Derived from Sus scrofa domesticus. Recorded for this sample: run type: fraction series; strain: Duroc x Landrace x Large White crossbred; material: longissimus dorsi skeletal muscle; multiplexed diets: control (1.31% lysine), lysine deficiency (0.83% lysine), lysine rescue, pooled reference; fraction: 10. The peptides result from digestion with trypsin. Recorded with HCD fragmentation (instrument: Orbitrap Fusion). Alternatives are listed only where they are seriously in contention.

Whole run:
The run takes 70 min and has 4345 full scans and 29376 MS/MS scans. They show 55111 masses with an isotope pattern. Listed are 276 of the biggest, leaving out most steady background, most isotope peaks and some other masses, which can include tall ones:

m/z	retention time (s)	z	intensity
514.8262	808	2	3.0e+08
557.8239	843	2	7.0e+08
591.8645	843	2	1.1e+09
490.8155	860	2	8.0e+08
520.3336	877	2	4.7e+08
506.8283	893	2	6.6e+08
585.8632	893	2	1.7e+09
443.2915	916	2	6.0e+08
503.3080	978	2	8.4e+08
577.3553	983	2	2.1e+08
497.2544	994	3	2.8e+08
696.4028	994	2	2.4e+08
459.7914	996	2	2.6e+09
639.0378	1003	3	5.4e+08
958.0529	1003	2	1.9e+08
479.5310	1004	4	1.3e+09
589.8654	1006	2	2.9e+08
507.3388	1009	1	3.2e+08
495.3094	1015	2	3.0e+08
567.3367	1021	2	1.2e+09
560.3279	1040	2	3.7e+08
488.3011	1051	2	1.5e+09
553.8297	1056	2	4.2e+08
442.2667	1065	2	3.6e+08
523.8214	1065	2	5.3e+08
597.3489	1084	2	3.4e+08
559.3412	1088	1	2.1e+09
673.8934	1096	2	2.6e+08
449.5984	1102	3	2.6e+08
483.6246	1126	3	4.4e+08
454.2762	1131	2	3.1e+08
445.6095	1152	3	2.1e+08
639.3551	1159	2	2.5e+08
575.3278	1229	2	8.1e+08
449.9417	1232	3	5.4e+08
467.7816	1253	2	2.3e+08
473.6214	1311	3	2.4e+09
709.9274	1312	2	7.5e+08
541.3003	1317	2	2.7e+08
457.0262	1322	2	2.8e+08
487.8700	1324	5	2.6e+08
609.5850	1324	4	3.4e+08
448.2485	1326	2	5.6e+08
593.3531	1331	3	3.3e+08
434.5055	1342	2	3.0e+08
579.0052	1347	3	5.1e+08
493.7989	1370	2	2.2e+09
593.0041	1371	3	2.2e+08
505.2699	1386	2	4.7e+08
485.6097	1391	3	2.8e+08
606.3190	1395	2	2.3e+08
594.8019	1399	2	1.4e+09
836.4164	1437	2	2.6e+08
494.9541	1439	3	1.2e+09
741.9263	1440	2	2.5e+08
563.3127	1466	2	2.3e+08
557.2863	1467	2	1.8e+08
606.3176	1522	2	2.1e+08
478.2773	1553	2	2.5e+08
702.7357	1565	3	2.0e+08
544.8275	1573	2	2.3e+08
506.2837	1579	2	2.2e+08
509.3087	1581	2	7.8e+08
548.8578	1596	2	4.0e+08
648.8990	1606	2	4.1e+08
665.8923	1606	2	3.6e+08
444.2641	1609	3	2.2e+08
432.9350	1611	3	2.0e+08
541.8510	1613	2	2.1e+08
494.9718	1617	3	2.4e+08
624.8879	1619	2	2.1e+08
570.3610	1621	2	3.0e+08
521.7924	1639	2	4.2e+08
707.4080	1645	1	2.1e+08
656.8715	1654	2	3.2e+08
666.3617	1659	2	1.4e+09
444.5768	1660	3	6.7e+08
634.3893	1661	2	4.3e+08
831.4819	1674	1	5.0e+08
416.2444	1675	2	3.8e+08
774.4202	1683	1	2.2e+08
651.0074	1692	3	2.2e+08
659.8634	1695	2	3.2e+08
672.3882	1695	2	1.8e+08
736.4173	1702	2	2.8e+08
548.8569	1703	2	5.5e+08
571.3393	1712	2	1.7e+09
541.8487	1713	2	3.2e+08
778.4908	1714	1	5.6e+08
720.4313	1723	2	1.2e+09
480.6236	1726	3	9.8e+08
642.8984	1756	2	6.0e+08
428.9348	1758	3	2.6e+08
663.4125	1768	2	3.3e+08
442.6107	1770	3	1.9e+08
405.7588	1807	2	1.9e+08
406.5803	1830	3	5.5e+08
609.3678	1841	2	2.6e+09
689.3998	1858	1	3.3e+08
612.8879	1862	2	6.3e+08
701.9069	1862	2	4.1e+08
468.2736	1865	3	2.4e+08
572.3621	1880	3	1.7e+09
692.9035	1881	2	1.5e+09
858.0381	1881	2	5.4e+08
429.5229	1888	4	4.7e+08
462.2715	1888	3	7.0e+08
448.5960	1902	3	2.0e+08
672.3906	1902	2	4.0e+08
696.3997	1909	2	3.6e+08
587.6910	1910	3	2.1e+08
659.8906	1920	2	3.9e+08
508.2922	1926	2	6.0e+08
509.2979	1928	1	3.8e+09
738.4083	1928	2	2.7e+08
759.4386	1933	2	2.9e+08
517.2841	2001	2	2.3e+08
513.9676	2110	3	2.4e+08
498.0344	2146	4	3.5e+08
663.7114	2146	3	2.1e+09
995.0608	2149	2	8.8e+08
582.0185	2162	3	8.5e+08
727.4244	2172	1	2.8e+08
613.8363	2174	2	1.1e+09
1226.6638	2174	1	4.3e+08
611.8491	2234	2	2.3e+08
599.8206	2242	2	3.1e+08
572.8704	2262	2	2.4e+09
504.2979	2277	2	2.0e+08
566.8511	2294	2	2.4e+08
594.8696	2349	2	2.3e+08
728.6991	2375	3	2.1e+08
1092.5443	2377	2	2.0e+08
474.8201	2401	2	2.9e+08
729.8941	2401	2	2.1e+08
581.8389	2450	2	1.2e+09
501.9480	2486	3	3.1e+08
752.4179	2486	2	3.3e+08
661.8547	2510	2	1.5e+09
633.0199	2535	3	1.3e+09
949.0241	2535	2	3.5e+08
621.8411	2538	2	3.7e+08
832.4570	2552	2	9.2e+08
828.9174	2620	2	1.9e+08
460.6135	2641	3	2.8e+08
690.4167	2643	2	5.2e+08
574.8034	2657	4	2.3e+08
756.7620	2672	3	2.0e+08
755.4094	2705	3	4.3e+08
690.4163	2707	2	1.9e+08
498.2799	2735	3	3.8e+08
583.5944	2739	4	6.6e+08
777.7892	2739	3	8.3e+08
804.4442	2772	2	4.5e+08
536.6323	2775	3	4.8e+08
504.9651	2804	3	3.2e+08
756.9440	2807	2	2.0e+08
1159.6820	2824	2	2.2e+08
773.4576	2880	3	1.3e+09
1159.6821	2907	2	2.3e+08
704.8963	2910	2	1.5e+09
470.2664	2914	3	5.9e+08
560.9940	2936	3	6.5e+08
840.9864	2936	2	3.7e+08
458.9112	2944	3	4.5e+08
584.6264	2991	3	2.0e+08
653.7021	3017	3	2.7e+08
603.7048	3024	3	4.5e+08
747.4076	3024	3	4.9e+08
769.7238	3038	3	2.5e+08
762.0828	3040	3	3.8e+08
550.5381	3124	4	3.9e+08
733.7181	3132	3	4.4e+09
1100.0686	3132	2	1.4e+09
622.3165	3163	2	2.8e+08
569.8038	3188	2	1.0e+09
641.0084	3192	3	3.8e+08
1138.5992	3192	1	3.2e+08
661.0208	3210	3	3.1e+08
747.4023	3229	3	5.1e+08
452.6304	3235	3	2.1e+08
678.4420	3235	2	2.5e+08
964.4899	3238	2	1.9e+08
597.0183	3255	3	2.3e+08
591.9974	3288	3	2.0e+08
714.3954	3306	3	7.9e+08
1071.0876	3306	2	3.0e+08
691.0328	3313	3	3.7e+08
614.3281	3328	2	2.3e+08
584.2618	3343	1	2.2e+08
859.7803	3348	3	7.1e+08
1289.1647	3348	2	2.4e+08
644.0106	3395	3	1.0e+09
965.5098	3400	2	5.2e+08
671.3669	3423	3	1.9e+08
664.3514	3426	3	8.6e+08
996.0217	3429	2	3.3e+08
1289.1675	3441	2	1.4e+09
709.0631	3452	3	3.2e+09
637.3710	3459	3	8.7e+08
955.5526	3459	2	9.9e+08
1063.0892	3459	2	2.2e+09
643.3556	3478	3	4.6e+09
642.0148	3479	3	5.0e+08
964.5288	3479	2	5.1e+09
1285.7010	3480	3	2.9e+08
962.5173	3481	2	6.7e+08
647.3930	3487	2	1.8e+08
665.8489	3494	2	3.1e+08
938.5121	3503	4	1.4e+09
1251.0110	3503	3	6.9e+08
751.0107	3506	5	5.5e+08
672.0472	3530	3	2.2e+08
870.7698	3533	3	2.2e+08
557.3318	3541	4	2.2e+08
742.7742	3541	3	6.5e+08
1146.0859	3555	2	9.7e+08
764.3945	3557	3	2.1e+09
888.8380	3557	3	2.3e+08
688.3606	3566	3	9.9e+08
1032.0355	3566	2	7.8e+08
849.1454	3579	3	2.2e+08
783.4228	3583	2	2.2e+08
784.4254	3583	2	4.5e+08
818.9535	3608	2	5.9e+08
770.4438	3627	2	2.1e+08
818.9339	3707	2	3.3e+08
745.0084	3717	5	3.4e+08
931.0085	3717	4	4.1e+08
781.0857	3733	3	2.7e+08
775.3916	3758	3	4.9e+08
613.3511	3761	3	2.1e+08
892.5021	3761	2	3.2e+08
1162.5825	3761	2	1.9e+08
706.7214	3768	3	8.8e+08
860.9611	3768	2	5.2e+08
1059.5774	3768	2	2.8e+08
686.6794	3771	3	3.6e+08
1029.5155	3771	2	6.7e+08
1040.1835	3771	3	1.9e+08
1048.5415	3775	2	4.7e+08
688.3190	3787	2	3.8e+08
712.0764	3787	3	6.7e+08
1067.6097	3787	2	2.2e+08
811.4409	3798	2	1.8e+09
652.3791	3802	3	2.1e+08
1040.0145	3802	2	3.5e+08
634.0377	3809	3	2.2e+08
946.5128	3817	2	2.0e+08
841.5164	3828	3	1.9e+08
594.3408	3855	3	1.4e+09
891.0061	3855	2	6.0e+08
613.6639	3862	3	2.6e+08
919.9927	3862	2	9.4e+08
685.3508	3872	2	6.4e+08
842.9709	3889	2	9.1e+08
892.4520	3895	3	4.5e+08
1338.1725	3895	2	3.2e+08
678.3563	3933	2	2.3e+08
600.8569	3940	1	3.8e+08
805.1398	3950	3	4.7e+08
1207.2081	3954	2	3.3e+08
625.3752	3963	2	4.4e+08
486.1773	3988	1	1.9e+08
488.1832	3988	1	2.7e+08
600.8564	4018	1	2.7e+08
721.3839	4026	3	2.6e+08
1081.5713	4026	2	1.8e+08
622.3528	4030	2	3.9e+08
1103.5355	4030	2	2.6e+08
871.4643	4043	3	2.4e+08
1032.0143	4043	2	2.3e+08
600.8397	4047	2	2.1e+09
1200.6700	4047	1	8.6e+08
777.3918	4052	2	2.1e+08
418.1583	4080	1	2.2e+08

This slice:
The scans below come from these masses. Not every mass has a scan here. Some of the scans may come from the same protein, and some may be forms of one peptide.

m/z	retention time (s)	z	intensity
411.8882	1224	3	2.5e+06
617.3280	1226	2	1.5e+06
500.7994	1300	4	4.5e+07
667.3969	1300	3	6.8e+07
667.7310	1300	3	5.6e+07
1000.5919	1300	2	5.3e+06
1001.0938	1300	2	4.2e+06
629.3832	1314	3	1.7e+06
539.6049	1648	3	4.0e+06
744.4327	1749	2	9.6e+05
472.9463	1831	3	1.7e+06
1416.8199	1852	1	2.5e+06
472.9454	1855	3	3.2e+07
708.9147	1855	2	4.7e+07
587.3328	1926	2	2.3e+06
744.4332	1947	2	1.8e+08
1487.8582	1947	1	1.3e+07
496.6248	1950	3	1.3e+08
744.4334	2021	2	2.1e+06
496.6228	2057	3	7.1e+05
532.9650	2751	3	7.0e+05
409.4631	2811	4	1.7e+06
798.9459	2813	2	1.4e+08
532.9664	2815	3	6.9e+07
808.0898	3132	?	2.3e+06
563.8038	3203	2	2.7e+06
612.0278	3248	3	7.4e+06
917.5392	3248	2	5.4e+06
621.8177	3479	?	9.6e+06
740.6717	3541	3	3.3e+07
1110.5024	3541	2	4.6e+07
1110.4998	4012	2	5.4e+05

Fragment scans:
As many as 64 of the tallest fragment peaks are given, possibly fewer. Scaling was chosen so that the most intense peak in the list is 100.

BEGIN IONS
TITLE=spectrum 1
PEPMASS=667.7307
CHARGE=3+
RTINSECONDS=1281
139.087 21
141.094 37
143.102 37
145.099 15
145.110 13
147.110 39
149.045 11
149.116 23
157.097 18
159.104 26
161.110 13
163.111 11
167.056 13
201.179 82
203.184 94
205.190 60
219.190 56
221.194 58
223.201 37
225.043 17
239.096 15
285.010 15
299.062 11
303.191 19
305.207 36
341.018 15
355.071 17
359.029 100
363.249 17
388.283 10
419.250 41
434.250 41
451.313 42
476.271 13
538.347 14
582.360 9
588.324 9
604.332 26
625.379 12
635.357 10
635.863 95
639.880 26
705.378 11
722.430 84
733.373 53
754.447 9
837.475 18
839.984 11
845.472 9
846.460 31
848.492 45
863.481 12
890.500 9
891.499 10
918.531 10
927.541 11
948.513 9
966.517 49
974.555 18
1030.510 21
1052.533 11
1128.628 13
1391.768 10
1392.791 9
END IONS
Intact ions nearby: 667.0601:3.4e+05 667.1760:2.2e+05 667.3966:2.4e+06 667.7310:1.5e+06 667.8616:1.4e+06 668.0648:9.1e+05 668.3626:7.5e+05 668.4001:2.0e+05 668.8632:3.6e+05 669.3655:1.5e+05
Peptide: [iTRAQ8plex]-NGQEIK[iTRAQ8plex]PSSK[iTRAQ8plex] as its M+1 isotope [secure, 99%]
Source protein: Myosin-binding protein C, fast-type (MYBPC2, A0A8D1P080)
Peaks accounted for:
m/z 419.250: b1
m/z 451.313: y1
m/z 476.271: b2
m/z 538.347: y2
m/z 604.332: b3
m/z 625.379: y3
m/z 639.880: b6^2
m/z 705.378: a4
m/z 722.430: y4
m/z 733.373: b4
m/z 754.447: y8-NH3^2
m/z 846.460: b5

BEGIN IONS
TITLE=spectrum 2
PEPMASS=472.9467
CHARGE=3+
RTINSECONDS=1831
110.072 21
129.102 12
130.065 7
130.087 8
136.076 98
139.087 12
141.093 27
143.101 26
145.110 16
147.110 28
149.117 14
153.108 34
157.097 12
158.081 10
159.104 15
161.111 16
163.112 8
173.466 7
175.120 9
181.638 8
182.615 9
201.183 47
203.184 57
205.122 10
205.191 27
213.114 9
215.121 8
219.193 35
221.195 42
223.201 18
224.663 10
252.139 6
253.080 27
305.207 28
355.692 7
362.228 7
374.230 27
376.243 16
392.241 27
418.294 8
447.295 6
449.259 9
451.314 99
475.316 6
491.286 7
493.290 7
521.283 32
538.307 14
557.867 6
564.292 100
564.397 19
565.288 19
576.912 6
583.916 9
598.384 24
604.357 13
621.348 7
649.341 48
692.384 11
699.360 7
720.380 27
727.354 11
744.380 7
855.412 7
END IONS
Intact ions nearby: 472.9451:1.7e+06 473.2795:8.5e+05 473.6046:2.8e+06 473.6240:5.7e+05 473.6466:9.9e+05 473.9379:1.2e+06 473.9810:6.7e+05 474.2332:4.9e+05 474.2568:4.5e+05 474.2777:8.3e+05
Peptide: [iTRAQ8plex]-SEQAVFK[iTRAQ8plex] [secure, 99%]
Source protein: Myosin-binding protein C, fast-type (MYBPC2, A0A8D1P080)
Peaks accounted for:
m/z 305.207: tag ion
m/z 392.241: b1
m/z 451.314: y1
m/z 493.290: a2
m/z 521.283: b2
m/z 598.384: y2
m/z 621.348: a3
m/z 649.341: b3
m/z 692.384: a4
m/z 720.380: b4

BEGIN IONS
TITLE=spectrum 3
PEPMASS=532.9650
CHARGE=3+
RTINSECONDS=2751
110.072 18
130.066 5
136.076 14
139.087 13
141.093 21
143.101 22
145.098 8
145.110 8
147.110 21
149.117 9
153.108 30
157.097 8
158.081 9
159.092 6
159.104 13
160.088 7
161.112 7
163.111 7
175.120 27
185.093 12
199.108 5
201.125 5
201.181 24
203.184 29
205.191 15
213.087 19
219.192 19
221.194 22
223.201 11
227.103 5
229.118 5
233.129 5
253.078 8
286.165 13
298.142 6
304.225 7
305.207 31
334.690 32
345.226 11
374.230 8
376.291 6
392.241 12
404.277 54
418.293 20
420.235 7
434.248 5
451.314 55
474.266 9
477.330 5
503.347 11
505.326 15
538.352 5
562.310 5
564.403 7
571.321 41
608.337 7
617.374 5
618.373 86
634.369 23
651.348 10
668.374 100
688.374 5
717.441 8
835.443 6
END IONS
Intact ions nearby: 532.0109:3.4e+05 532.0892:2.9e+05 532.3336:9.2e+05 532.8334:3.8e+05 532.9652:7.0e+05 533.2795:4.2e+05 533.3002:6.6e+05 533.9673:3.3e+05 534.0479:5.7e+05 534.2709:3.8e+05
Peptide: [iTRAQ8plex]-VVDVPDPPEAVR [secure, 99%]
Source protein: Myosin-binding protein C, fast-type (MYBPC2, A0A8D1P080)
Peaks accounted for:
m/z 175.120: y1
m/z 286.165: y5^2
m/z 298.142: int. PEA
m/z 334.690: y6^2
m/z 345.226: y3
m/z 376.291: a1
m/z 404.277: b1
m/z 474.266: y4
m/z 503.347: b2
m/z 571.321: y5
m/z 618.373: b3
m/z 651.348: y6-NH3
m/z 668.374: y6
m/z 717.441: b4

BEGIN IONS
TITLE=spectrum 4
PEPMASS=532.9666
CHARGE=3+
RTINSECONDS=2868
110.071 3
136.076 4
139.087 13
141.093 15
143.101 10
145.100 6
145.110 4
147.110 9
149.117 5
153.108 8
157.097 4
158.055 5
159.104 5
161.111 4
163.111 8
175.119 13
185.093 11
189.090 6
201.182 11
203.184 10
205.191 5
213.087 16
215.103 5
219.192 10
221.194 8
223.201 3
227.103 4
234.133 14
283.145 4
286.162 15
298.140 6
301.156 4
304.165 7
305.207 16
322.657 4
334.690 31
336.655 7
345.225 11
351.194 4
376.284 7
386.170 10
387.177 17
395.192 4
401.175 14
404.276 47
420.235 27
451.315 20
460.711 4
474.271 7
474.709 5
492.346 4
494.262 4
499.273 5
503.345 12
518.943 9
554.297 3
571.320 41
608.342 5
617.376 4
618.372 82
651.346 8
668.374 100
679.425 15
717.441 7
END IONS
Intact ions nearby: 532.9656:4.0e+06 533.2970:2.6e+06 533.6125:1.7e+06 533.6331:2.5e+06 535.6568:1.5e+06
Same precursor as scan 3, but 2 min later. The peaks in common include scan 3's b4, y1, y3, y4, y5, y5^2, y6 and y6^2.
Peptide: [iTRAQ8plex]-VVDVPDPPEAVR [secure, 99%]
Source protein: Myosin-binding protein C, fast-type (MYBPC2, A0A8D1P080)
Peaks accounted for:
m/z 175.119: y1
m/z 185.093: int. PD-CO
m/z 213.087: int. PD
m/z 215.103: int. VD
m/z 227.103: int. PE
m/z 286.162: y5^2
m/z 298.140: int. PEA
m/z 334.690: y6^2
m/z 345.225: y3
m/z 376.284: a1
m/z 395.192: int. PPEA
m/z 404.276: b1
m/z 474.271: y4
m/z 494.262: int. PPEAV
m/z 503.345: b2
m/z 554.297: y5-NH3
m/z 571.320: y5
m/z 618.372: b3
m/z 651.346: y6-NH3
m/z 668.374: y6
m/z 717.441: b4

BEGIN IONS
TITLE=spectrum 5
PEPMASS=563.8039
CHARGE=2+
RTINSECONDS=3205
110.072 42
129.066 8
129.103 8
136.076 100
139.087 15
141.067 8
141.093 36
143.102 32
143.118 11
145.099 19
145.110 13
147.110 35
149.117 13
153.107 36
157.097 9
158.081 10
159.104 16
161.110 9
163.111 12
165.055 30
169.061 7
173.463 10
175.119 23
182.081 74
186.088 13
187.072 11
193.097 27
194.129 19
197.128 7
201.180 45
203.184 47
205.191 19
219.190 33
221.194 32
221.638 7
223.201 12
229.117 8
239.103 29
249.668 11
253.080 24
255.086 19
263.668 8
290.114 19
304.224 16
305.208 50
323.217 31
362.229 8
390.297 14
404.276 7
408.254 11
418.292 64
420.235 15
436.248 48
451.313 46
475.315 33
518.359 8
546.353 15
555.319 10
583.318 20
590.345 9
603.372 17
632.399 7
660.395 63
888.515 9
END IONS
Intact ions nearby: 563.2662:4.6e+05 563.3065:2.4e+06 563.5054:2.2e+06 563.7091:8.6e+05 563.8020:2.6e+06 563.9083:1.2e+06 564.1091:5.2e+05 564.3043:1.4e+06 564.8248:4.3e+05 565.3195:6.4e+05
Peptide: [iTRAQ8plex]-IGAGGIDGY [secure, 99%]
Source protein: Myosin-binding protein C, fast-type (MYBPC2, A0A8D1P080)
Peaks accounted for:
m/z 136.076: immonium Y
m/z 182.081: y1
m/z 186.088: int. GAG
m/z 239.103: y2
m/z 390.297: a1
m/z 418.292: b1
m/z 475.315: b2
m/z 518.359: a3
m/z 546.353: b3
m/z 603.372: b4
m/z 632.399: a5
m/z 660.395: b5
m/z 888.515: b7

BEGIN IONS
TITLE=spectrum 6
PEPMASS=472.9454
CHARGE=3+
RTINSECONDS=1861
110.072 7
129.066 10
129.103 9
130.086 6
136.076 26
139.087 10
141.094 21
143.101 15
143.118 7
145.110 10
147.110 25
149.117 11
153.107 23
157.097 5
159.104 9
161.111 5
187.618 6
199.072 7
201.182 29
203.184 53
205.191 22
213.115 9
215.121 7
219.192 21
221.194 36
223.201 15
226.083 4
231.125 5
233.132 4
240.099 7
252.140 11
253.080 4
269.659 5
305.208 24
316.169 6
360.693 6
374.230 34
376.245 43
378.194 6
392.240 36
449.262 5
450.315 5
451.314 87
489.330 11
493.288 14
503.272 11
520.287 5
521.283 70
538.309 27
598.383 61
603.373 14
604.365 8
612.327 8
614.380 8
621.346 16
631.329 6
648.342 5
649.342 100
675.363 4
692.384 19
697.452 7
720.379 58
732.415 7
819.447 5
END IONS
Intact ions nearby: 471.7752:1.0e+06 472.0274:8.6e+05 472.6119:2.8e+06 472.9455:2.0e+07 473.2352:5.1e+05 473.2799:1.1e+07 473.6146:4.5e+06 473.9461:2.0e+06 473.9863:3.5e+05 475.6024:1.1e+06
The same precursor as scan 2 and at about the same time. Shared peaks include scan 2's b1, b2, b3, b4, y1 and y2.
Peptide: [iTRAQ8plex]-SEQAVFK[iTRAQ8plex] [secure, 99%]
Source protein: Myosin-binding protein C, fast-type (MYBPC2, A0A8D1P080)
Peaks accounted for:
m/z 392.240: b1
m/z 451.314: y1
m/z 493.288: a2
m/z 503.272: b2-H2O
m/z 521.283: b2
m/z 598.383: y2
m/z 621.346: a3
m/z 631.329: b3-H2O
m/z 649.342: b3
m/z 692.384: a4
m/z 697.452: y3
m/z 720.379: b4
m/z 819.447: b5

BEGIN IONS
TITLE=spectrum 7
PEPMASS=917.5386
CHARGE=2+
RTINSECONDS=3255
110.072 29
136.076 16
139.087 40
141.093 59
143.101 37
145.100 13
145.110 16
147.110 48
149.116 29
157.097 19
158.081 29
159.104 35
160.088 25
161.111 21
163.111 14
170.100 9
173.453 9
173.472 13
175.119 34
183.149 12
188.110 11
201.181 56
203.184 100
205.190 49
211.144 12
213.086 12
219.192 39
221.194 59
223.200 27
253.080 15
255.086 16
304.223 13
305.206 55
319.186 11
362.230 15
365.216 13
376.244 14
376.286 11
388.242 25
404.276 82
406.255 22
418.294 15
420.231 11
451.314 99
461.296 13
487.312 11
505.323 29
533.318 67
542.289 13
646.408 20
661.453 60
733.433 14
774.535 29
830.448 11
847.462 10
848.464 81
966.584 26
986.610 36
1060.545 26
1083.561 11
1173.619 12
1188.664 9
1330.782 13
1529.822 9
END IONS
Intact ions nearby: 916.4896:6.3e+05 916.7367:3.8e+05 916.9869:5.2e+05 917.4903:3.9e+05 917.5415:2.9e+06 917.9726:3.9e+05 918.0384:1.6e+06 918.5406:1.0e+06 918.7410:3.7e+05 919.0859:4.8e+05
Peptide: [iTRAQ8plex]-VEISDPDLPLK[iTRAQ8plex] [secure, 99%]
Source protein: Myosin-binding protein C, fast-type (MYBPC2, A0A8D1P080)
Peaks accounted for:
m/z 376.286: a1
m/z 404.276: b1
m/z 451.314: y1
m/z 505.323: a2
m/z 533.318: b2
m/z 646.408: b3
m/z 661.453: y3
m/z 733.433: b4
m/z 774.535: y4
m/z 830.448: b5-H2O
m/z 848.464: b5
m/z 986.610: y6
m/z 1060.545: b7
m/z 1173.619: b8
m/z 1188.664: y8

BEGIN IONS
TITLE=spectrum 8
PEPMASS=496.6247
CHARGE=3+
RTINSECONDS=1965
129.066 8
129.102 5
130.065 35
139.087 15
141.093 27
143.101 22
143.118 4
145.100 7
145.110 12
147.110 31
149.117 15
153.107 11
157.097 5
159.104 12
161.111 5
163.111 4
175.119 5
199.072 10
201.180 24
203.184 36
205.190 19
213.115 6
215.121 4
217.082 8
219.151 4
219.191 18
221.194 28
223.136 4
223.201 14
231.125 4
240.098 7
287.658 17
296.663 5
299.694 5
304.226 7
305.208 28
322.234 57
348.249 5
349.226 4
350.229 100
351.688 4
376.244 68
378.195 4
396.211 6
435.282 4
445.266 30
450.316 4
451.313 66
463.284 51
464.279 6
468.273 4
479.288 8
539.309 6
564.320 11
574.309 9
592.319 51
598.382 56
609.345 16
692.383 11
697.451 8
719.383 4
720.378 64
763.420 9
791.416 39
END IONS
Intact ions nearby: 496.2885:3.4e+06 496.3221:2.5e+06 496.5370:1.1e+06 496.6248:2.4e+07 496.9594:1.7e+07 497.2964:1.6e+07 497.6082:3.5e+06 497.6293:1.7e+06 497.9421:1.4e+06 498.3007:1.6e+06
Relative to scan 2, the neutral mass is about 71.03 Da heavier. The peaks in common include that scan's y1 and y2. Shifted by that mass: scan 2's b1 to 463.284 (b2 here), b2 to 592.319 (b3 here), b3 to 720.378 (b4 here), b4 to 791.416 (b5 here).
Peptide: [iTRAQ8plex]-ASEQAVFK[iTRAQ8plex] [secure, 99%]
Source protein: Myosin-binding protein C, fast-type (MYBPC2, A0A8D1P080)
Peaks accounted for:
m/z 199.072: int. SE-H2O
m/z 217.082: int. SE
m/z 299.694: y2^2
m/z 305.208: tag ion
m/z 348.249: a1
m/z 349.226: y3^2
m/z 376.244: b1
m/z 435.282: a2
m/z 445.266: b2-H2O
m/z 451.313: y1
m/z 463.284: b2
m/z 564.320: a3
m/z 574.309: b3-H2O
m/z 592.319: b3
m/z 598.382: y2
m/z 692.383: a4
m/z 697.451: y3
m/z 720.378: b4
m/z 763.420: a5
m/z 791.416: b5

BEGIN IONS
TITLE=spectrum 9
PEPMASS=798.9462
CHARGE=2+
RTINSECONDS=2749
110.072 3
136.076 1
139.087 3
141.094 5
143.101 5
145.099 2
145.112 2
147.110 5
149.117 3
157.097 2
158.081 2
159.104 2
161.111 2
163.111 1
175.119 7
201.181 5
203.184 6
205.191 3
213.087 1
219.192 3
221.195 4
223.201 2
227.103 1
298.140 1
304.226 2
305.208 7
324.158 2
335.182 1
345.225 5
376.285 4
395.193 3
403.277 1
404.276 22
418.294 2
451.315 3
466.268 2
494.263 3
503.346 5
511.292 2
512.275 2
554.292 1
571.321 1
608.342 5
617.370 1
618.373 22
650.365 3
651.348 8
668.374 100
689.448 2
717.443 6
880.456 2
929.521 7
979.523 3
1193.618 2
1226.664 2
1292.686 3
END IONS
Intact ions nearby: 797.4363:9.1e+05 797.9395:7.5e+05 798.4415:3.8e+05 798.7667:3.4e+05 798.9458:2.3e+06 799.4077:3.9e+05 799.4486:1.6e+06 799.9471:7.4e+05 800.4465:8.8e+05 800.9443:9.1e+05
Same neutral mass as scan 4, at another charge, but 2 min earlier. The peaks in common include that scan's b1, b2, b3, b4, y1, y3, y5 and y6.
Peptide: [iTRAQ8plex]-VVDVPDPPEAVR [secure, 99%]
Source protein: Myosin-binding protein C, fast-type (MYBPC2, A0A8D1P080)
Peaks accounted for:
m/z 175.119: y1
m/z 213.087: int. PD
m/z 227.103: int. PE
m/z 298.140: int. PEA
m/z 324.158: int. PPE
m/z 345.225: y3
m/z 376.285: a1
m/z 395.193: int. PPEA
m/z 404.276: b1
m/z 494.263: int. PPEAV
m/z 503.346: b2
m/z 554.292: y5-NH3
m/z 571.321: y5
m/z 618.373: b3
m/z 650.365: y6-H2O
m/z 651.348: y6-NH3
m/z 668.374: y6
m/z 689.448: a4
m/z 717.443: b4
m/z 880.456: y8
m/z 929.521: b6
m/z 979.523: y9
m/z 1193.618: y11

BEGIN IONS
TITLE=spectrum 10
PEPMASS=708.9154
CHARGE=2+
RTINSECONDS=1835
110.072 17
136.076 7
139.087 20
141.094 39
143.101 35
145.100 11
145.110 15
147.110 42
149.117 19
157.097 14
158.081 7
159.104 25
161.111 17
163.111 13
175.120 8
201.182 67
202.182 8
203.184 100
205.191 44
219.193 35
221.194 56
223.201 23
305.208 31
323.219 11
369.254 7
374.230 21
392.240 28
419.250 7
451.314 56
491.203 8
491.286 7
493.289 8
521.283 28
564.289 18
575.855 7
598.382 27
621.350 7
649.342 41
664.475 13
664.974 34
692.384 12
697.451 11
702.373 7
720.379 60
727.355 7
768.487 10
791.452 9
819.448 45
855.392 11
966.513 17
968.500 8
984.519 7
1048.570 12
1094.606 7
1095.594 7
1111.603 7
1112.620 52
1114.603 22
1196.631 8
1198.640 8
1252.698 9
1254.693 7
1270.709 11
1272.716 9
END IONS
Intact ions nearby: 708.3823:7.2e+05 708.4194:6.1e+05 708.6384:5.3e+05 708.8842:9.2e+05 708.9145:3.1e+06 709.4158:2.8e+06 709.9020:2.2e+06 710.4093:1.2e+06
The same neutral mass as scan 6, in a different charge state and at about the same time. Shared peaks include scan 6's b1, b2, b3, b4, b5, y1, y2 and y3.
Peptide: [iTRAQ8plex]-SEQAVFK[iTRAQ8plex] [secure, 99%]
Source protein: Myosin-binding protein C, fast-type (MYBPC2, A0A8D1P080)
Peaks accounted for:
m/z 305.208: tag ion
m/z 392.240: b1
m/z 451.314: y1
m/z 493.289: a2
m/z 521.283: b2
m/z 598.382: y2
m/z 621.350: a3
m/z 649.342: b3
m/z 692.384: a4
m/z 697.451: y3
m/z 702.373: b4-H2O
m/z 720.379: b4
m/z 768.487: y4
m/z 791.452: a5
m/z 819.448: b5
m/z 966.513: b6

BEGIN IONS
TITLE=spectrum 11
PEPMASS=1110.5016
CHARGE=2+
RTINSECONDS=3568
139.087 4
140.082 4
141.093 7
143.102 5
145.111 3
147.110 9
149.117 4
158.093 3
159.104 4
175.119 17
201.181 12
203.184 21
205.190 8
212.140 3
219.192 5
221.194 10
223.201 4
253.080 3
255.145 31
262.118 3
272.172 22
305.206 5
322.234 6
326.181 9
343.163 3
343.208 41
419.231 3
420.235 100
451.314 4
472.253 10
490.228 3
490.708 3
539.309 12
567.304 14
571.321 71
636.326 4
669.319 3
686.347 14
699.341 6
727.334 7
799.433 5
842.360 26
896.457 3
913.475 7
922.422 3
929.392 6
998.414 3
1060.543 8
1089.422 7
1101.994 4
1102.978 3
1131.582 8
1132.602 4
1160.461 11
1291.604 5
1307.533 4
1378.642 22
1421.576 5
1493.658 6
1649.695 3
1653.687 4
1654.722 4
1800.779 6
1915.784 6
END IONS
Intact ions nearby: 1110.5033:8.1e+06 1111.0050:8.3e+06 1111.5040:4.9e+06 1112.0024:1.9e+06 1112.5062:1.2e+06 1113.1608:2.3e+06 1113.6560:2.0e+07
Peptide: [iTRAQ8plex]-DFC[Carbamidomethyl]DSC[Carbamidomethyl]AFNIDVEAPR [secure, 99%]
Source protein: Myosin-binding protein C, fast-type (MYBPC2, A0A8D1P080)
Peaks accounted for:
m/z 158.093: y1-NH3
m/z 175.119: y1
m/z 255.145: y2-NH3
m/z 262.118: int. FN
m/z 272.172: y2
m/z 326.181: y3-NH3
m/z 343.163: int. NID
m/z 343.208: y3
m/z 420.235: b1
m/z 472.253: y4
m/z 490.228: int. FNID
m/z 539.309: a2
m/z 567.304: b2
m/z 571.321: y5
m/z 669.319: y6-NH3
m/z 686.347: y6
m/z 699.341: a3
m/z 727.334: b3
m/z 799.433: y7
m/z 842.360: b4
m/z 896.457: y8-NH3
m/z 913.475: y8
m/z 929.392: b5
m/z 1060.543: y9
m/z 1089.422: b6
m/z 1101.994: p-NH3^2
m/z 1131.582: y10
m/z 1160.461: b7
m/z 1291.604: y11
m/z 1307.533: b8
m/z 1378.642: y12
m/z 1421.576: b9
m/z 1493.658: y13
m/z 1649.695: b11
m/z 1653.687: y14
m/z 1800.779: y15

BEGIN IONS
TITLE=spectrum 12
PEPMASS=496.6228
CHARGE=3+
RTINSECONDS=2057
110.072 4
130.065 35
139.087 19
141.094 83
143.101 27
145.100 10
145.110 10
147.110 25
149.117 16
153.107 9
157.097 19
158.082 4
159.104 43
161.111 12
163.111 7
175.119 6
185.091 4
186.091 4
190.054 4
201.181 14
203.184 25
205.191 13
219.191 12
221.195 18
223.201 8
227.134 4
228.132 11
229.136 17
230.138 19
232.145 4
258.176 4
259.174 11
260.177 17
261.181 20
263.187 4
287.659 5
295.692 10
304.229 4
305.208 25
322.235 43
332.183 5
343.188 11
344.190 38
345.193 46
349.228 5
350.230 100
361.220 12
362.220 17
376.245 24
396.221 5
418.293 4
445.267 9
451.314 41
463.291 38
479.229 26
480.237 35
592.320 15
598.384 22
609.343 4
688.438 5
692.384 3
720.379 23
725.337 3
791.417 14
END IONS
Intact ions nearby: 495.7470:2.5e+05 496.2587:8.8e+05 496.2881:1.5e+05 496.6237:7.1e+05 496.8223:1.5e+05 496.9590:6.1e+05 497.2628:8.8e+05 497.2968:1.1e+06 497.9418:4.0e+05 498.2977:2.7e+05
Same precursor as scan 8, but 2 min later. The peaks in common include that scan's b1, b3, b4, b5, y1, y2 and y3^2.
Peptide: [iTRAQ8plex]-ASEQAVFK[iTRAQ8plex] [secure, 99%]
Source protein: Myosin-binding protein C, fast-type (MYBPC2, A0A8D1P080)
Peaks accounted for:
m/z 305.208: tag ion
m/z 349.228: y3^2
m/z 376.245: b1
m/z 445.267: b2-H2O
m/z 451.314: y1
m/z 592.320: b3
m/z 598.384: y2
m/z 692.384: a4
m/z 720.379: b4
m/z 791.417: b5

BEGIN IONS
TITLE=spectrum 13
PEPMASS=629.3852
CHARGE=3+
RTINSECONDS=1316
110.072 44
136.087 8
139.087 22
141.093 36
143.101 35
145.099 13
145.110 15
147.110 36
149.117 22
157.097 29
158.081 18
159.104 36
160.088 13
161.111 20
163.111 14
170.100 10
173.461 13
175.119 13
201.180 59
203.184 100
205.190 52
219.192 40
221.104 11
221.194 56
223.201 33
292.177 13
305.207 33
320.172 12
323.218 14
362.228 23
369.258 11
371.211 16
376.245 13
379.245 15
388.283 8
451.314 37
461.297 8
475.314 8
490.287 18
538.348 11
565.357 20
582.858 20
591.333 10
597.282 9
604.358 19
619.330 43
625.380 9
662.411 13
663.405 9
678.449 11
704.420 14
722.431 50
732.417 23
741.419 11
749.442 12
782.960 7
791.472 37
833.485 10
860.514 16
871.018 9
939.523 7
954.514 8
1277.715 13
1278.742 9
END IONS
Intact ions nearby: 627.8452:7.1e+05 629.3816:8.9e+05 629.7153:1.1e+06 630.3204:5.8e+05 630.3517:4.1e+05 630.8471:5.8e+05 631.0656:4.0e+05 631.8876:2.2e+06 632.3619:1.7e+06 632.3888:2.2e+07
Peptide: [iTRAQ8plex]-GQEIK[iTRAQ8plex]PSSK[iTRAQ8plex] [secure, 99%]
Source protein: Myosin-binding protein C, fast-type (MYBPC2, A0A8D1P080)
Peaks accounted for:
m/z 362.228: b1
m/z 451.314: y1
m/z 490.287: b2
m/z 538.348: y2
m/z 582.858: b5^2
m/z 591.333: a3
m/z 619.330: b3
m/z 625.380: y3
m/z 704.420: y4-H2O
m/z 722.431: y4
m/z 732.417: b4

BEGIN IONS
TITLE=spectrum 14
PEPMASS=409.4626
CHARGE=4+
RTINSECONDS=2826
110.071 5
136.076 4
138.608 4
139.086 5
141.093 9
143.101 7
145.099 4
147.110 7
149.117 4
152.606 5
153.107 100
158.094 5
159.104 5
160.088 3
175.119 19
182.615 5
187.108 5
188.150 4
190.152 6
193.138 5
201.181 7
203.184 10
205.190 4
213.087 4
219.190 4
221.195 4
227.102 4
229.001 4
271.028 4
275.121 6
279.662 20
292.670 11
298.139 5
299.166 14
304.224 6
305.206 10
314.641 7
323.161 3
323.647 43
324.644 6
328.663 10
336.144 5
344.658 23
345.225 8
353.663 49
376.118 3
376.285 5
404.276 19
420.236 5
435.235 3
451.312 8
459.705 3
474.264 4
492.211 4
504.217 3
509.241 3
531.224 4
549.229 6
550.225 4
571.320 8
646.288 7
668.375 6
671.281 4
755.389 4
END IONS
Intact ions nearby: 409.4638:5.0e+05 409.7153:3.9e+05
Peptide: [iTRAQ8plex]-VVDVPDPPEAVR and a calcium ion in place of two protons (+37.947 Da), position not fixed by the fragments [uncertain, 40%]
Source protein: Myosin-binding protein C, fast-type (MYBPC2, A0A8D1P080), if the peptide is right
Peaks accounted for:
m/z 158.094: y1-NH3
m/z 175.119: y1
m/z 345.225: y3
m/z 376.285: a1
m/z 404.276: b1
m/z 459.705: y8^2
m/z 474.264: y4
m/z 509.241: y9^2
m/z 571.320: y5
m/z 668.375: y6

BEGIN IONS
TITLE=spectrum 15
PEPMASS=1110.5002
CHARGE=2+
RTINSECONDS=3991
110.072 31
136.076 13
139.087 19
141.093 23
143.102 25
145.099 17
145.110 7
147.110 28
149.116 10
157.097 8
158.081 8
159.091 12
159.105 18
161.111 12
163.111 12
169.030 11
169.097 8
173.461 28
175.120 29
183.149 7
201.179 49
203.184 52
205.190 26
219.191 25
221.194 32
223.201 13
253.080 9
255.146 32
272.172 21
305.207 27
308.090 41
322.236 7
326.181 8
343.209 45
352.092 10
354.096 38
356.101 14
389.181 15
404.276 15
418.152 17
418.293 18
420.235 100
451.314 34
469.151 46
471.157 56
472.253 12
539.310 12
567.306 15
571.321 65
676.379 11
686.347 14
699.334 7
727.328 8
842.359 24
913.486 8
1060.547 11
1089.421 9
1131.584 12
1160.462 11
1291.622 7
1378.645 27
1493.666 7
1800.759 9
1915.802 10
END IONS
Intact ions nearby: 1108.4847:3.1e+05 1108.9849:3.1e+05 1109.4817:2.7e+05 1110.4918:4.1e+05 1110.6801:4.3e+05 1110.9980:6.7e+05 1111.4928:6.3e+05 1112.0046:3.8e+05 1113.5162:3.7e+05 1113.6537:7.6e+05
Same precursor as scan 11, but 7 min later. The peaks in common include that scan's y6, y8, y9, y10, y11, y12, y13 and y15.
Peptide: [iTRAQ8plex]-DFC[Carbamidomethyl]DSC[Carbamidomethyl]AFNIDVEAPR [secure, 99%]
Source protein: Myosin-binding protein C, fast-type (MYBPC2, A0A8D1P080)
Peaks accounted for:
m/z 175.120: y1
m/z 255.146: y2-NH3
m/z 272.172: y2
m/z 326.181: y3-NH3
m/z 343.209: y3
m/z 420.235: b1
m/z 472.253: y4
m/z 539.310: a2
m/z 567.306: b2
m/z 571.321: y5
m/z 686.347: y6
m/z 699.334: a3
m/z 727.328: b3
m/z 842.359: b4
m/z 913.486: y8
m/z 1060.547: y9
m/z 1089.421: b6
m/z 1131.584: y10
m/z 1160.462: b7
m/z 1291.622: y11
m/z 1378.645: y12
m/z 1493.666: y13
m/z 1800.759: y15

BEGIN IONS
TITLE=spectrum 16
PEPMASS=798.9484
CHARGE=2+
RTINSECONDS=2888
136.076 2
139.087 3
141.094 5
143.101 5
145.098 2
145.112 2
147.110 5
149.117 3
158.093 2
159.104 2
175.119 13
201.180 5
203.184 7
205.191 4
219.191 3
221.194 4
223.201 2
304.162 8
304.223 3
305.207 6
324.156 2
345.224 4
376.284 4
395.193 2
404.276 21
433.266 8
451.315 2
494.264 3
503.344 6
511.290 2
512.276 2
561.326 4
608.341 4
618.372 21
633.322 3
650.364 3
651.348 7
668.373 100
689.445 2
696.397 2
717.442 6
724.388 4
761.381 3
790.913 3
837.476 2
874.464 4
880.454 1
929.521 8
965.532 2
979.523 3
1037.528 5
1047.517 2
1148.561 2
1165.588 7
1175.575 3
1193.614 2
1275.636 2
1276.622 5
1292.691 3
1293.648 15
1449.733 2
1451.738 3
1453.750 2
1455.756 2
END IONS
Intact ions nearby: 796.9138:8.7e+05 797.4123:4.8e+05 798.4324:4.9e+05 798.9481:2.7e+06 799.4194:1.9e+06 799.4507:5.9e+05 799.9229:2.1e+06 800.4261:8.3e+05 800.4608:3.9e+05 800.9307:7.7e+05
The same neutral mass as scan 4, in a different charge state and at about the same time. Recurring here: scan 4's b1, b2, b3, b4, y1, y3 and y6.
Peptide: [iTRAQ8plex]-VVDVPDPPEAVR [secure, 99%]
Source protein: Myosin-binding protein C, fast-type (MYBPC2, A0A8D1P080)
Peaks accounted for:
m/z 158.093: y1-NH3
m/z 175.119: y1
m/z 324.156: int. PPE
m/z 345.224: y3
m/z 376.284: a1
m/z 395.193: int. PPEA
m/z 404.276: b1
m/z 503.344: b2
m/z 618.372: b3
m/z 650.364: y6-H2O
m/z 651.348: y6-NH3
m/z 668.373: y6
m/z 689.445: a4
m/z 717.442: b4
m/z 880.454: y8
m/z 929.521: b6
m/z 979.523: y9
m/z 1193.614: y11
Likely also present: [iTRAQ8plex]-QQYLQSIEER/2 at m/z 799.42, with y2 304.162, b2 561.326, y5 633.322, b3 724.388, y6 761.381, b4 837.476, y7 874.464, b5 965.532, y8 1037.528, y9 1165.588

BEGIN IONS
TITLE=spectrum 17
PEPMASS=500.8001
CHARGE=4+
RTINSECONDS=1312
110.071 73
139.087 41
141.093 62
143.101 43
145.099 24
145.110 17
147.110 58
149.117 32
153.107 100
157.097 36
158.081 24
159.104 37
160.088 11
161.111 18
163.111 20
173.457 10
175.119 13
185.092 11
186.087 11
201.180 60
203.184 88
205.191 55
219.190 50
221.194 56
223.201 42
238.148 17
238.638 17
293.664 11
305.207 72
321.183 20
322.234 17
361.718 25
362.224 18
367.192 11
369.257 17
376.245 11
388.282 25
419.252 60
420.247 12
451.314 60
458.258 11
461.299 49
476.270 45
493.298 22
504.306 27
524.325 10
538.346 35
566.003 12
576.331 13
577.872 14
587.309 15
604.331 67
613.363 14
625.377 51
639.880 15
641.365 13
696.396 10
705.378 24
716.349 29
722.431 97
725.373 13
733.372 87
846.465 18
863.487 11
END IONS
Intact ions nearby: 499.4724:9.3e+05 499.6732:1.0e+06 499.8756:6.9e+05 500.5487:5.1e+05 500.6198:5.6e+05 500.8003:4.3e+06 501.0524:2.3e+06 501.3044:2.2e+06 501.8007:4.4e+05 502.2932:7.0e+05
Relative to scan 13, the neutral mass is about 114.04 Da heavier. Shared peaks include that scan's y1, y2, y3 and y4. Moved by the same mass, divided by the ion's charge: scan 13's b1 to 476.270 (b2 here), b2 to 604.331 (b3 here), b3 to 733.372 (b4 here), b5^2 to 639.880 (b6^2 here).
Peptide: [iTRAQ8plex]-NGQEIK[iTRAQ8plex]PSSK[iTRAQ8plex] [secure, 99%]
Source protein: Myosin-binding protein C, fast-type (MYBPC2, A0A8D1P080)
Peaks accounted for:
m/z 305.207: tag ion
m/z 361.718: y4^2
m/z 419.252: b1
m/z 451.314: y1
m/z 458.258: b2-H2O
m/z 476.270: b2
m/z 538.346: y2
m/z 576.331: a3
m/z 577.872: y5^2
m/z 587.309: b3-NH3
m/z 604.331: b3
m/z 625.377: y3
m/z 639.880: b6^2
m/z 705.378: a4
m/z 716.349: b4-NH3
m/z 722.431: y4
m/z 733.372: b4

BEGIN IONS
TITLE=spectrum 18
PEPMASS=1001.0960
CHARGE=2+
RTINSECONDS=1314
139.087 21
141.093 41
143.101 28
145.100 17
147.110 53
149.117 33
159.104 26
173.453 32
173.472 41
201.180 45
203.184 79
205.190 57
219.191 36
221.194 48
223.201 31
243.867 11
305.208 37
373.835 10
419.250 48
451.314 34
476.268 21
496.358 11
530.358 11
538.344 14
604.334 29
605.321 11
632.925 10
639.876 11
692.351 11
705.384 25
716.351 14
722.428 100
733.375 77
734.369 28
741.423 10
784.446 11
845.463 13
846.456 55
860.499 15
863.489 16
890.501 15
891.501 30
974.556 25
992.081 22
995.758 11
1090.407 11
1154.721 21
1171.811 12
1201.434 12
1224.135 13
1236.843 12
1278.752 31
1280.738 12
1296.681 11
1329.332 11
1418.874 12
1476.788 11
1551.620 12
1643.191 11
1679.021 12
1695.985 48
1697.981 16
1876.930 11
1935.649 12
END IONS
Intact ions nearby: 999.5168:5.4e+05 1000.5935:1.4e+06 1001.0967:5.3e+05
Peptide: [iTRAQ8plex]-NGQEIK[iTRAQ8plex]PSSK[iTRAQ8plex] as its M+1 isotope [secure, 99%]
Source protein: Myosin-binding protein C, fast-type (MYBPC2, A0A8D1P080)
Peaks accounted for:
m/z 305.208: tag ion
m/z 419.250: b1
m/z 451.314: y1
m/z 476.268: b2
m/z 538.344: y2
m/z 604.334: b3
m/z 639.876: b6^2
m/z 716.351: b4-NH3
m/z 722.428: y4
m/z 733.375: b4
m/z 846.456: b5
m/z 992.081: p-NH3^2
m/z 1154.721: y5
m/z 1278.752: b6

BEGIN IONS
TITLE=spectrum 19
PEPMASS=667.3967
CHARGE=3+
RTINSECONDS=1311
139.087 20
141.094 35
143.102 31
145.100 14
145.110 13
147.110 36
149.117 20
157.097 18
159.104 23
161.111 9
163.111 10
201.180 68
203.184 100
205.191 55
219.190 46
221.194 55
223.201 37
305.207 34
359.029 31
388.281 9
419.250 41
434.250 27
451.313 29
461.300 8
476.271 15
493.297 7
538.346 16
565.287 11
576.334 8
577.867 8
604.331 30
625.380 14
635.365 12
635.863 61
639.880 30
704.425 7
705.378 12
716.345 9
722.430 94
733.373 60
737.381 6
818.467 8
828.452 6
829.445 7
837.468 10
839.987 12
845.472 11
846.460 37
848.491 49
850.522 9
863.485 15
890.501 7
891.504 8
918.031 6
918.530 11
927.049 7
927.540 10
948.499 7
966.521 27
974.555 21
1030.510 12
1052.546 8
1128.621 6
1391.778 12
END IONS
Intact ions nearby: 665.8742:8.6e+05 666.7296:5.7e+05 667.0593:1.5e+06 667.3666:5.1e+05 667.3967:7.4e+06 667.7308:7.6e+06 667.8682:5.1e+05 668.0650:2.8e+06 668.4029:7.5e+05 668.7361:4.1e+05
The same neutral mass as scan 17, in a different charge state and at about the same time. Shared peaks include that scan's b3, b4, b6^2, y1, y2, y3, y4 and y5^2.
Peptide: [iTRAQ8plex]-NGQEIK[iTRAQ8plex]PSSK[iTRAQ8plex] [secure, 99%]
Source protein: Myosin-binding protein C, fast-type (MYBPC2, A0A8D1P080)
Peaks accounted for:
m/z 419.250: b1
m/z 451.313: y1
m/z 476.271: b2
m/z 538.346: y2
m/z 576.334: a3
m/z 577.867: y5^2
m/z 604.331: b3
m/z 625.380: y3
m/z 639.880: b6^2
m/z 704.425: y4-H2O
m/z 705.378: a4
m/z 716.345: b4-NH3
m/z 722.430: y4
m/z 733.373: b4
m/z 818.467: a5
m/z 828.452: b5-H2O
m/z 846.460: b5

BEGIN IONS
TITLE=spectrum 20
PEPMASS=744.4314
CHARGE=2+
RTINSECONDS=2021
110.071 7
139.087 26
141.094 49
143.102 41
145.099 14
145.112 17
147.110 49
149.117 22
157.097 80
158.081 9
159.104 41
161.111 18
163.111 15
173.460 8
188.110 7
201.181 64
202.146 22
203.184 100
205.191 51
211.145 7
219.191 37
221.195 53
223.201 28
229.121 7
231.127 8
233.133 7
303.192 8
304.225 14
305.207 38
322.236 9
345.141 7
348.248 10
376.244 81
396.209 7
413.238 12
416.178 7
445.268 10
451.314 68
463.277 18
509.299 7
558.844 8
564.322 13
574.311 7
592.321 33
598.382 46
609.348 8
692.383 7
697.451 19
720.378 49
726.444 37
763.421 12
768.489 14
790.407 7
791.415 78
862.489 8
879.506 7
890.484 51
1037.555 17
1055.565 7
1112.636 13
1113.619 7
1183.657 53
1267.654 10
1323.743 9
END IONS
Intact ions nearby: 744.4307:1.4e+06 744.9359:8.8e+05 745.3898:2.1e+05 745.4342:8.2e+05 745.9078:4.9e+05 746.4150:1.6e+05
The same neutral mass as scan 12, in a different charge state. Shared peaks include scan 12's b1, b3, b4, b5, y1 and y2.
Peptide: [iTRAQ8plex]-ASEQAVFK[iTRAQ8plex] [secure, 99%]
Source protein: Myosin-binding protein C, fast-type (MYBPC2, A0A8D1P080)
Peaks accounted for:
m/z 345.141: int. SEQ
m/z 348.248: a1
m/z 376.244: b1
m/z 416.178: int. SEQA
m/z 445.268: b2-H2O
m/z 451.314: y1
m/z 463.277: b2
m/z 564.322: a3
m/z 574.311: b3-H2O
m/z 592.321: b3
m/z 598.382: y2
m/z 692.383: a4
m/z 697.451: y3
m/z 720.378: b4
m/z 763.421: a5
m/z 768.489: y4
m/z 791.415: b5
m/z 862.489: a6
m/z 890.484: b6
m/z 1037.555: b7

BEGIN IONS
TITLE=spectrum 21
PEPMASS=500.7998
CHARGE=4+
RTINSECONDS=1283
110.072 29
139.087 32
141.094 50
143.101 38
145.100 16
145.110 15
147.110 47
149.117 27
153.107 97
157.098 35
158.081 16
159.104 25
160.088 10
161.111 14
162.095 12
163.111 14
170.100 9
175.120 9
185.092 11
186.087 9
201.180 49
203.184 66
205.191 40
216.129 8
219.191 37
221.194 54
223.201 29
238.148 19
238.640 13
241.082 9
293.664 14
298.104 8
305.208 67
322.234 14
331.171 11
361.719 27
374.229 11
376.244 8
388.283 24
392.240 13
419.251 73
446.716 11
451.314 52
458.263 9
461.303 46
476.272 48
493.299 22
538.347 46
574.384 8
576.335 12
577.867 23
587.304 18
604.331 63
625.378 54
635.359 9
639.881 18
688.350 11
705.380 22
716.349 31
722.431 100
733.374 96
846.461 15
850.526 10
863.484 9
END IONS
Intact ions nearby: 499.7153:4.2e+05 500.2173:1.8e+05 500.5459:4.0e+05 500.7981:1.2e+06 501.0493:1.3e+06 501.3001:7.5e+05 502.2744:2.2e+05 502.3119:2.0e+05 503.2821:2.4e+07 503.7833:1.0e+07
Same precursor as scan 17 and at about the same time. Shared peaks include that scan's b4, b6^2, y1, y2, y3, y4, y4^2 and y5^2.
Peptide: [iTRAQ8plex]-NGQEIK[iTRAQ8plex]PSSK[iTRAQ8plex] [secure, 99%]
Source protein: Myosin-binding protein C, fast-type (MYBPC2, A0A8D1P080)
Peaks accounted for:
m/z 361.719: y4^2
m/z 419.251: b1
m/z 451.314: y1
m/z 458.263: b2-H2O
m/z 476.272: b2
m/z 538.347: y2
m/z 576.335: a3
m/z 577.867: y5^2
m/z 587.304: b3-NH3
m/z 604.331: b3
m/z 625.378: y3
m/z 639.881: b6^2
m/z 705.380: a4
m/z 716.349: b4-NH3
m/z 722.431: y4
m/z 733.374: b4
m/z 846.461: b5

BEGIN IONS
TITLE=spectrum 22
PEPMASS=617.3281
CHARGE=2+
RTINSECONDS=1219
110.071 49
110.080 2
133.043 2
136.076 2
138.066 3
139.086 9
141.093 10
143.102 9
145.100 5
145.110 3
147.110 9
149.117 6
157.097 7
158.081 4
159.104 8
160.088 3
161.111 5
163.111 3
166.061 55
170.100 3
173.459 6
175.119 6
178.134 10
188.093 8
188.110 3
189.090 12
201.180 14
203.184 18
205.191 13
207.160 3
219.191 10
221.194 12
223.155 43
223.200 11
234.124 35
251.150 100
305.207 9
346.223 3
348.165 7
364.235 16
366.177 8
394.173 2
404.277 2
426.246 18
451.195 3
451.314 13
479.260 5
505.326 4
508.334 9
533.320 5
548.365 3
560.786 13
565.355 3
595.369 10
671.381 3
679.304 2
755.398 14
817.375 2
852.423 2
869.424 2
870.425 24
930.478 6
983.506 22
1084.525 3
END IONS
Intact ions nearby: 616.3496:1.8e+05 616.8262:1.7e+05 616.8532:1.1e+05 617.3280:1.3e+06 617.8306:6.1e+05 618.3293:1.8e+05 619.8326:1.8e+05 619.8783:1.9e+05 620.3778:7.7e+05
Peptide: IHLDC[Carbamidomethyl]SGK[iTRAQ8plex] [secure, 99%]
Source protein: Myosin-binding protein C, fast-type (MYBPC2, A0A8D1P080)
Peaks accounted for:
m/z 110.071: immonium H
m/z 133.043: immonium C(cam)
m/z 223.155: a2
m/z 251.150: b2
m/z 346.223: b3-H2O
m/z 364.235: b3
m/z 366.177: int. HLD
m/z 451.314: y1
m/z 479.260: b4
m/z 508.334: y2
m/z 560.786: y7^2
m/z 595.369: y3
m/z 755.398: y4
m/z 852.423: y5-H2O
m/z 870.425: y5
m/z 983.506: y6

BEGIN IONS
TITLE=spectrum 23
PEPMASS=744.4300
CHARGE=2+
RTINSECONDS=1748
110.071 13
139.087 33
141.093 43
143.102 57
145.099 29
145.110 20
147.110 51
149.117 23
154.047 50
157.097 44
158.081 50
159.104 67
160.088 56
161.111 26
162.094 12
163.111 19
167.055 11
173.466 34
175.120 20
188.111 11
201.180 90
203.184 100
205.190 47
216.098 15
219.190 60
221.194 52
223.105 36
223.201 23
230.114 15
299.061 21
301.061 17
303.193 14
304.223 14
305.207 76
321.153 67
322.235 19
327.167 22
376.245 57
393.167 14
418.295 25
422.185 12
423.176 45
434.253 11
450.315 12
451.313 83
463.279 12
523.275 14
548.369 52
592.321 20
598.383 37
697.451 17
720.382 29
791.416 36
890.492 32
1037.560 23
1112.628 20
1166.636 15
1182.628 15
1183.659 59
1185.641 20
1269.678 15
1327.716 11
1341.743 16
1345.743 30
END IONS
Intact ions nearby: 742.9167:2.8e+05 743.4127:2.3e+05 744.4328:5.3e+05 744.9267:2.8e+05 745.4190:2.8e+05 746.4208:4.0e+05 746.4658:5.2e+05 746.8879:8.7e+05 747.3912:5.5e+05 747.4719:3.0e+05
Same neutral mass as scan 12, at another charge, but 5 min earlier. The peaks in common include scan 12's b1, b3, b4, b5, y1 and y2.
Peptide: [iTRAQ8plex]-ASEQAVFK[iTRAQ8plex] [secure, 99%]
Source protein: Myosin-binding protein C, fast-type (MYBPC2, A0A8D1P080)
Peaks accounted for:
m/z 376.245: b1
m/z 451.313: y1
m/z 463.279: b2
m/z 592.321: b3
m/z 598.383: y2
m/z 697.451: y3
m/z 720.382: b4
m/z 791.416: b5
m/z 890.492: b6
m/z 1037.560: b7
m/z 1112.628: y7

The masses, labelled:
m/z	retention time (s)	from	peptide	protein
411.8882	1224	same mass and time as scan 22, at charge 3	IHLDC[Carbamidomethyl]SGK[iTRAQ8plex]	MYBPC2
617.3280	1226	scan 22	IHLDC[Carbamidomethyl]SGK[iTRAQ8plex]	MYBPC2
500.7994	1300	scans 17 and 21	[iTRAQ8plex]-NGQEIK[iTRAQ8plex]PSSK[iTRAQ8plex]	MYBPC2
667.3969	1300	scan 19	[iTRAQ8plex]-NGQEIK[iTRAQ8plex]PSSK[iTRAQ8plex]	MYBPC2
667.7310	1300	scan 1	[iTRAQ8plex]-NGQEIK[iTRAQ8plex]PSSK[iTRAQ8plex] as its M+1 isotope	MYBPC2
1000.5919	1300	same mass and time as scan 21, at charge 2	[iTRAQ8plex]-NGQEIK[iTRAQ8plex]PSSK[iTRAQ8plex]	MYBPC2
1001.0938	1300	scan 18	[iTRAQ8plex]-NGQEIK[iTRAQ8plex]PSSK[iTRAQ8plex] as its M+1 isotope	MYBPC2
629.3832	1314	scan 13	[iTRAQ8plex]-GQEIK[iTRAQ8plex]PSSK[iTRAQ8plex]	MYBPC2
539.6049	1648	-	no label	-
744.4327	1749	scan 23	[iTRAQ8plex]-ASEQAVFK[iTRAQ8plex]	MYBPC2
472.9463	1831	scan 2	[iTRAQ8plex]-SEQAVFK[iTRAQ8plex]	MYBPC2
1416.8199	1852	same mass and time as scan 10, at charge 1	[iTRAQ8plex]-SEQAVFK[iTRAQ8plex]	MYBPC2
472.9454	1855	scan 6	[iTRAQ8plex]-SEQAVFK[iTRAQ8plex]	MYBPC2
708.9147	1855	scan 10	[iTRAQ8plex]-SEQAVFK[iTRAQ8plex]	MYBPC2
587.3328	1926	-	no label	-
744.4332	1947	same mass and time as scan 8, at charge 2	[iTRAQ8plex]-ASEQAVFK[iTRAQ8plex]	MYBPC2
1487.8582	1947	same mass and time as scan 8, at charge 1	[iTRAQ8plex]-ASEQAVFK[iTRAQ8plex]	MYBPC2
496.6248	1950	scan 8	[iTRAQ8plex]-ASEQAVFK[iTRAQ8plex]	MYBPC2
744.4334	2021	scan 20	[iTRAQ8plex]-ASEQAVFK[iTRAQ8plex]	MYBPC2
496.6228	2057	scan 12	[iTRAQ8plex]-ASEQAVFK[iTRAQ8plex]	MYBPC2
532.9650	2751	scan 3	[iTRAQ8plex]-VVDVPDPPEAVR	MYBPC2
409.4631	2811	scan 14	[iTRAQ8plex]-VVDVPDPPEAVR, carrying a calcium ion in place of two protons (+37.947 Da) at an undetermined site (only a guess)	MYBPC2, if the peptide is right
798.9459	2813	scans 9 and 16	[iTRAQ8plex]-VVDVPDPPEAVR	MYBPC2
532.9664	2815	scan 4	[iTRAQ8plex]-VVDVPDPPEAVR	MYBPC2
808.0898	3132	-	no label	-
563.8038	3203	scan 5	[iTRAQ8plex]-IGAGGIDGY	MYBPC2
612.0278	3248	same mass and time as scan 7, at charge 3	[iTRAQ8plex]-VEISDPDLPLK[iTRAQ8plex]	MYBPC2
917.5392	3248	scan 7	[iTRAQ8plex]-VEISDPDLPLK[iTRAQ8plex]	MYBPC2
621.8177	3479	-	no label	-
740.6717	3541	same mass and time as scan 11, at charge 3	[iTRAQ8plex]-DFC[Carbamidomethyl]DSC[Carbamidomethyl]AFNIDVEAPR	MYBPC2
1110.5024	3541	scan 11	[iTRAQ8plex]-DFC[Carbamidomethyl]DSC[Carbamidomethyl]AFNIDVEAPR	MYBPC2
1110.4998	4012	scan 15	[iTRAQ8plex]-DFC[Carbamidomethyl]DSC[Carbamidomethyl]AFNIDVEAPR	MYBPC2

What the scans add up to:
- Scans 1, 2, 3, 4, 5, 6, 7, 8, 9, 10, 11, 12, 13, 15, 16, 17, 18, 19, 20, 21, 22 and 23: 9 peptides of Myosin-binding protein C, fast-type (MYBPC2, A0A8D1P080). These scans cover residues 142-157, 277-287, 291-300, 451-458, 540-547, 634-645 and 762-770 of its 1184 residues. Scan 14 may belong here too.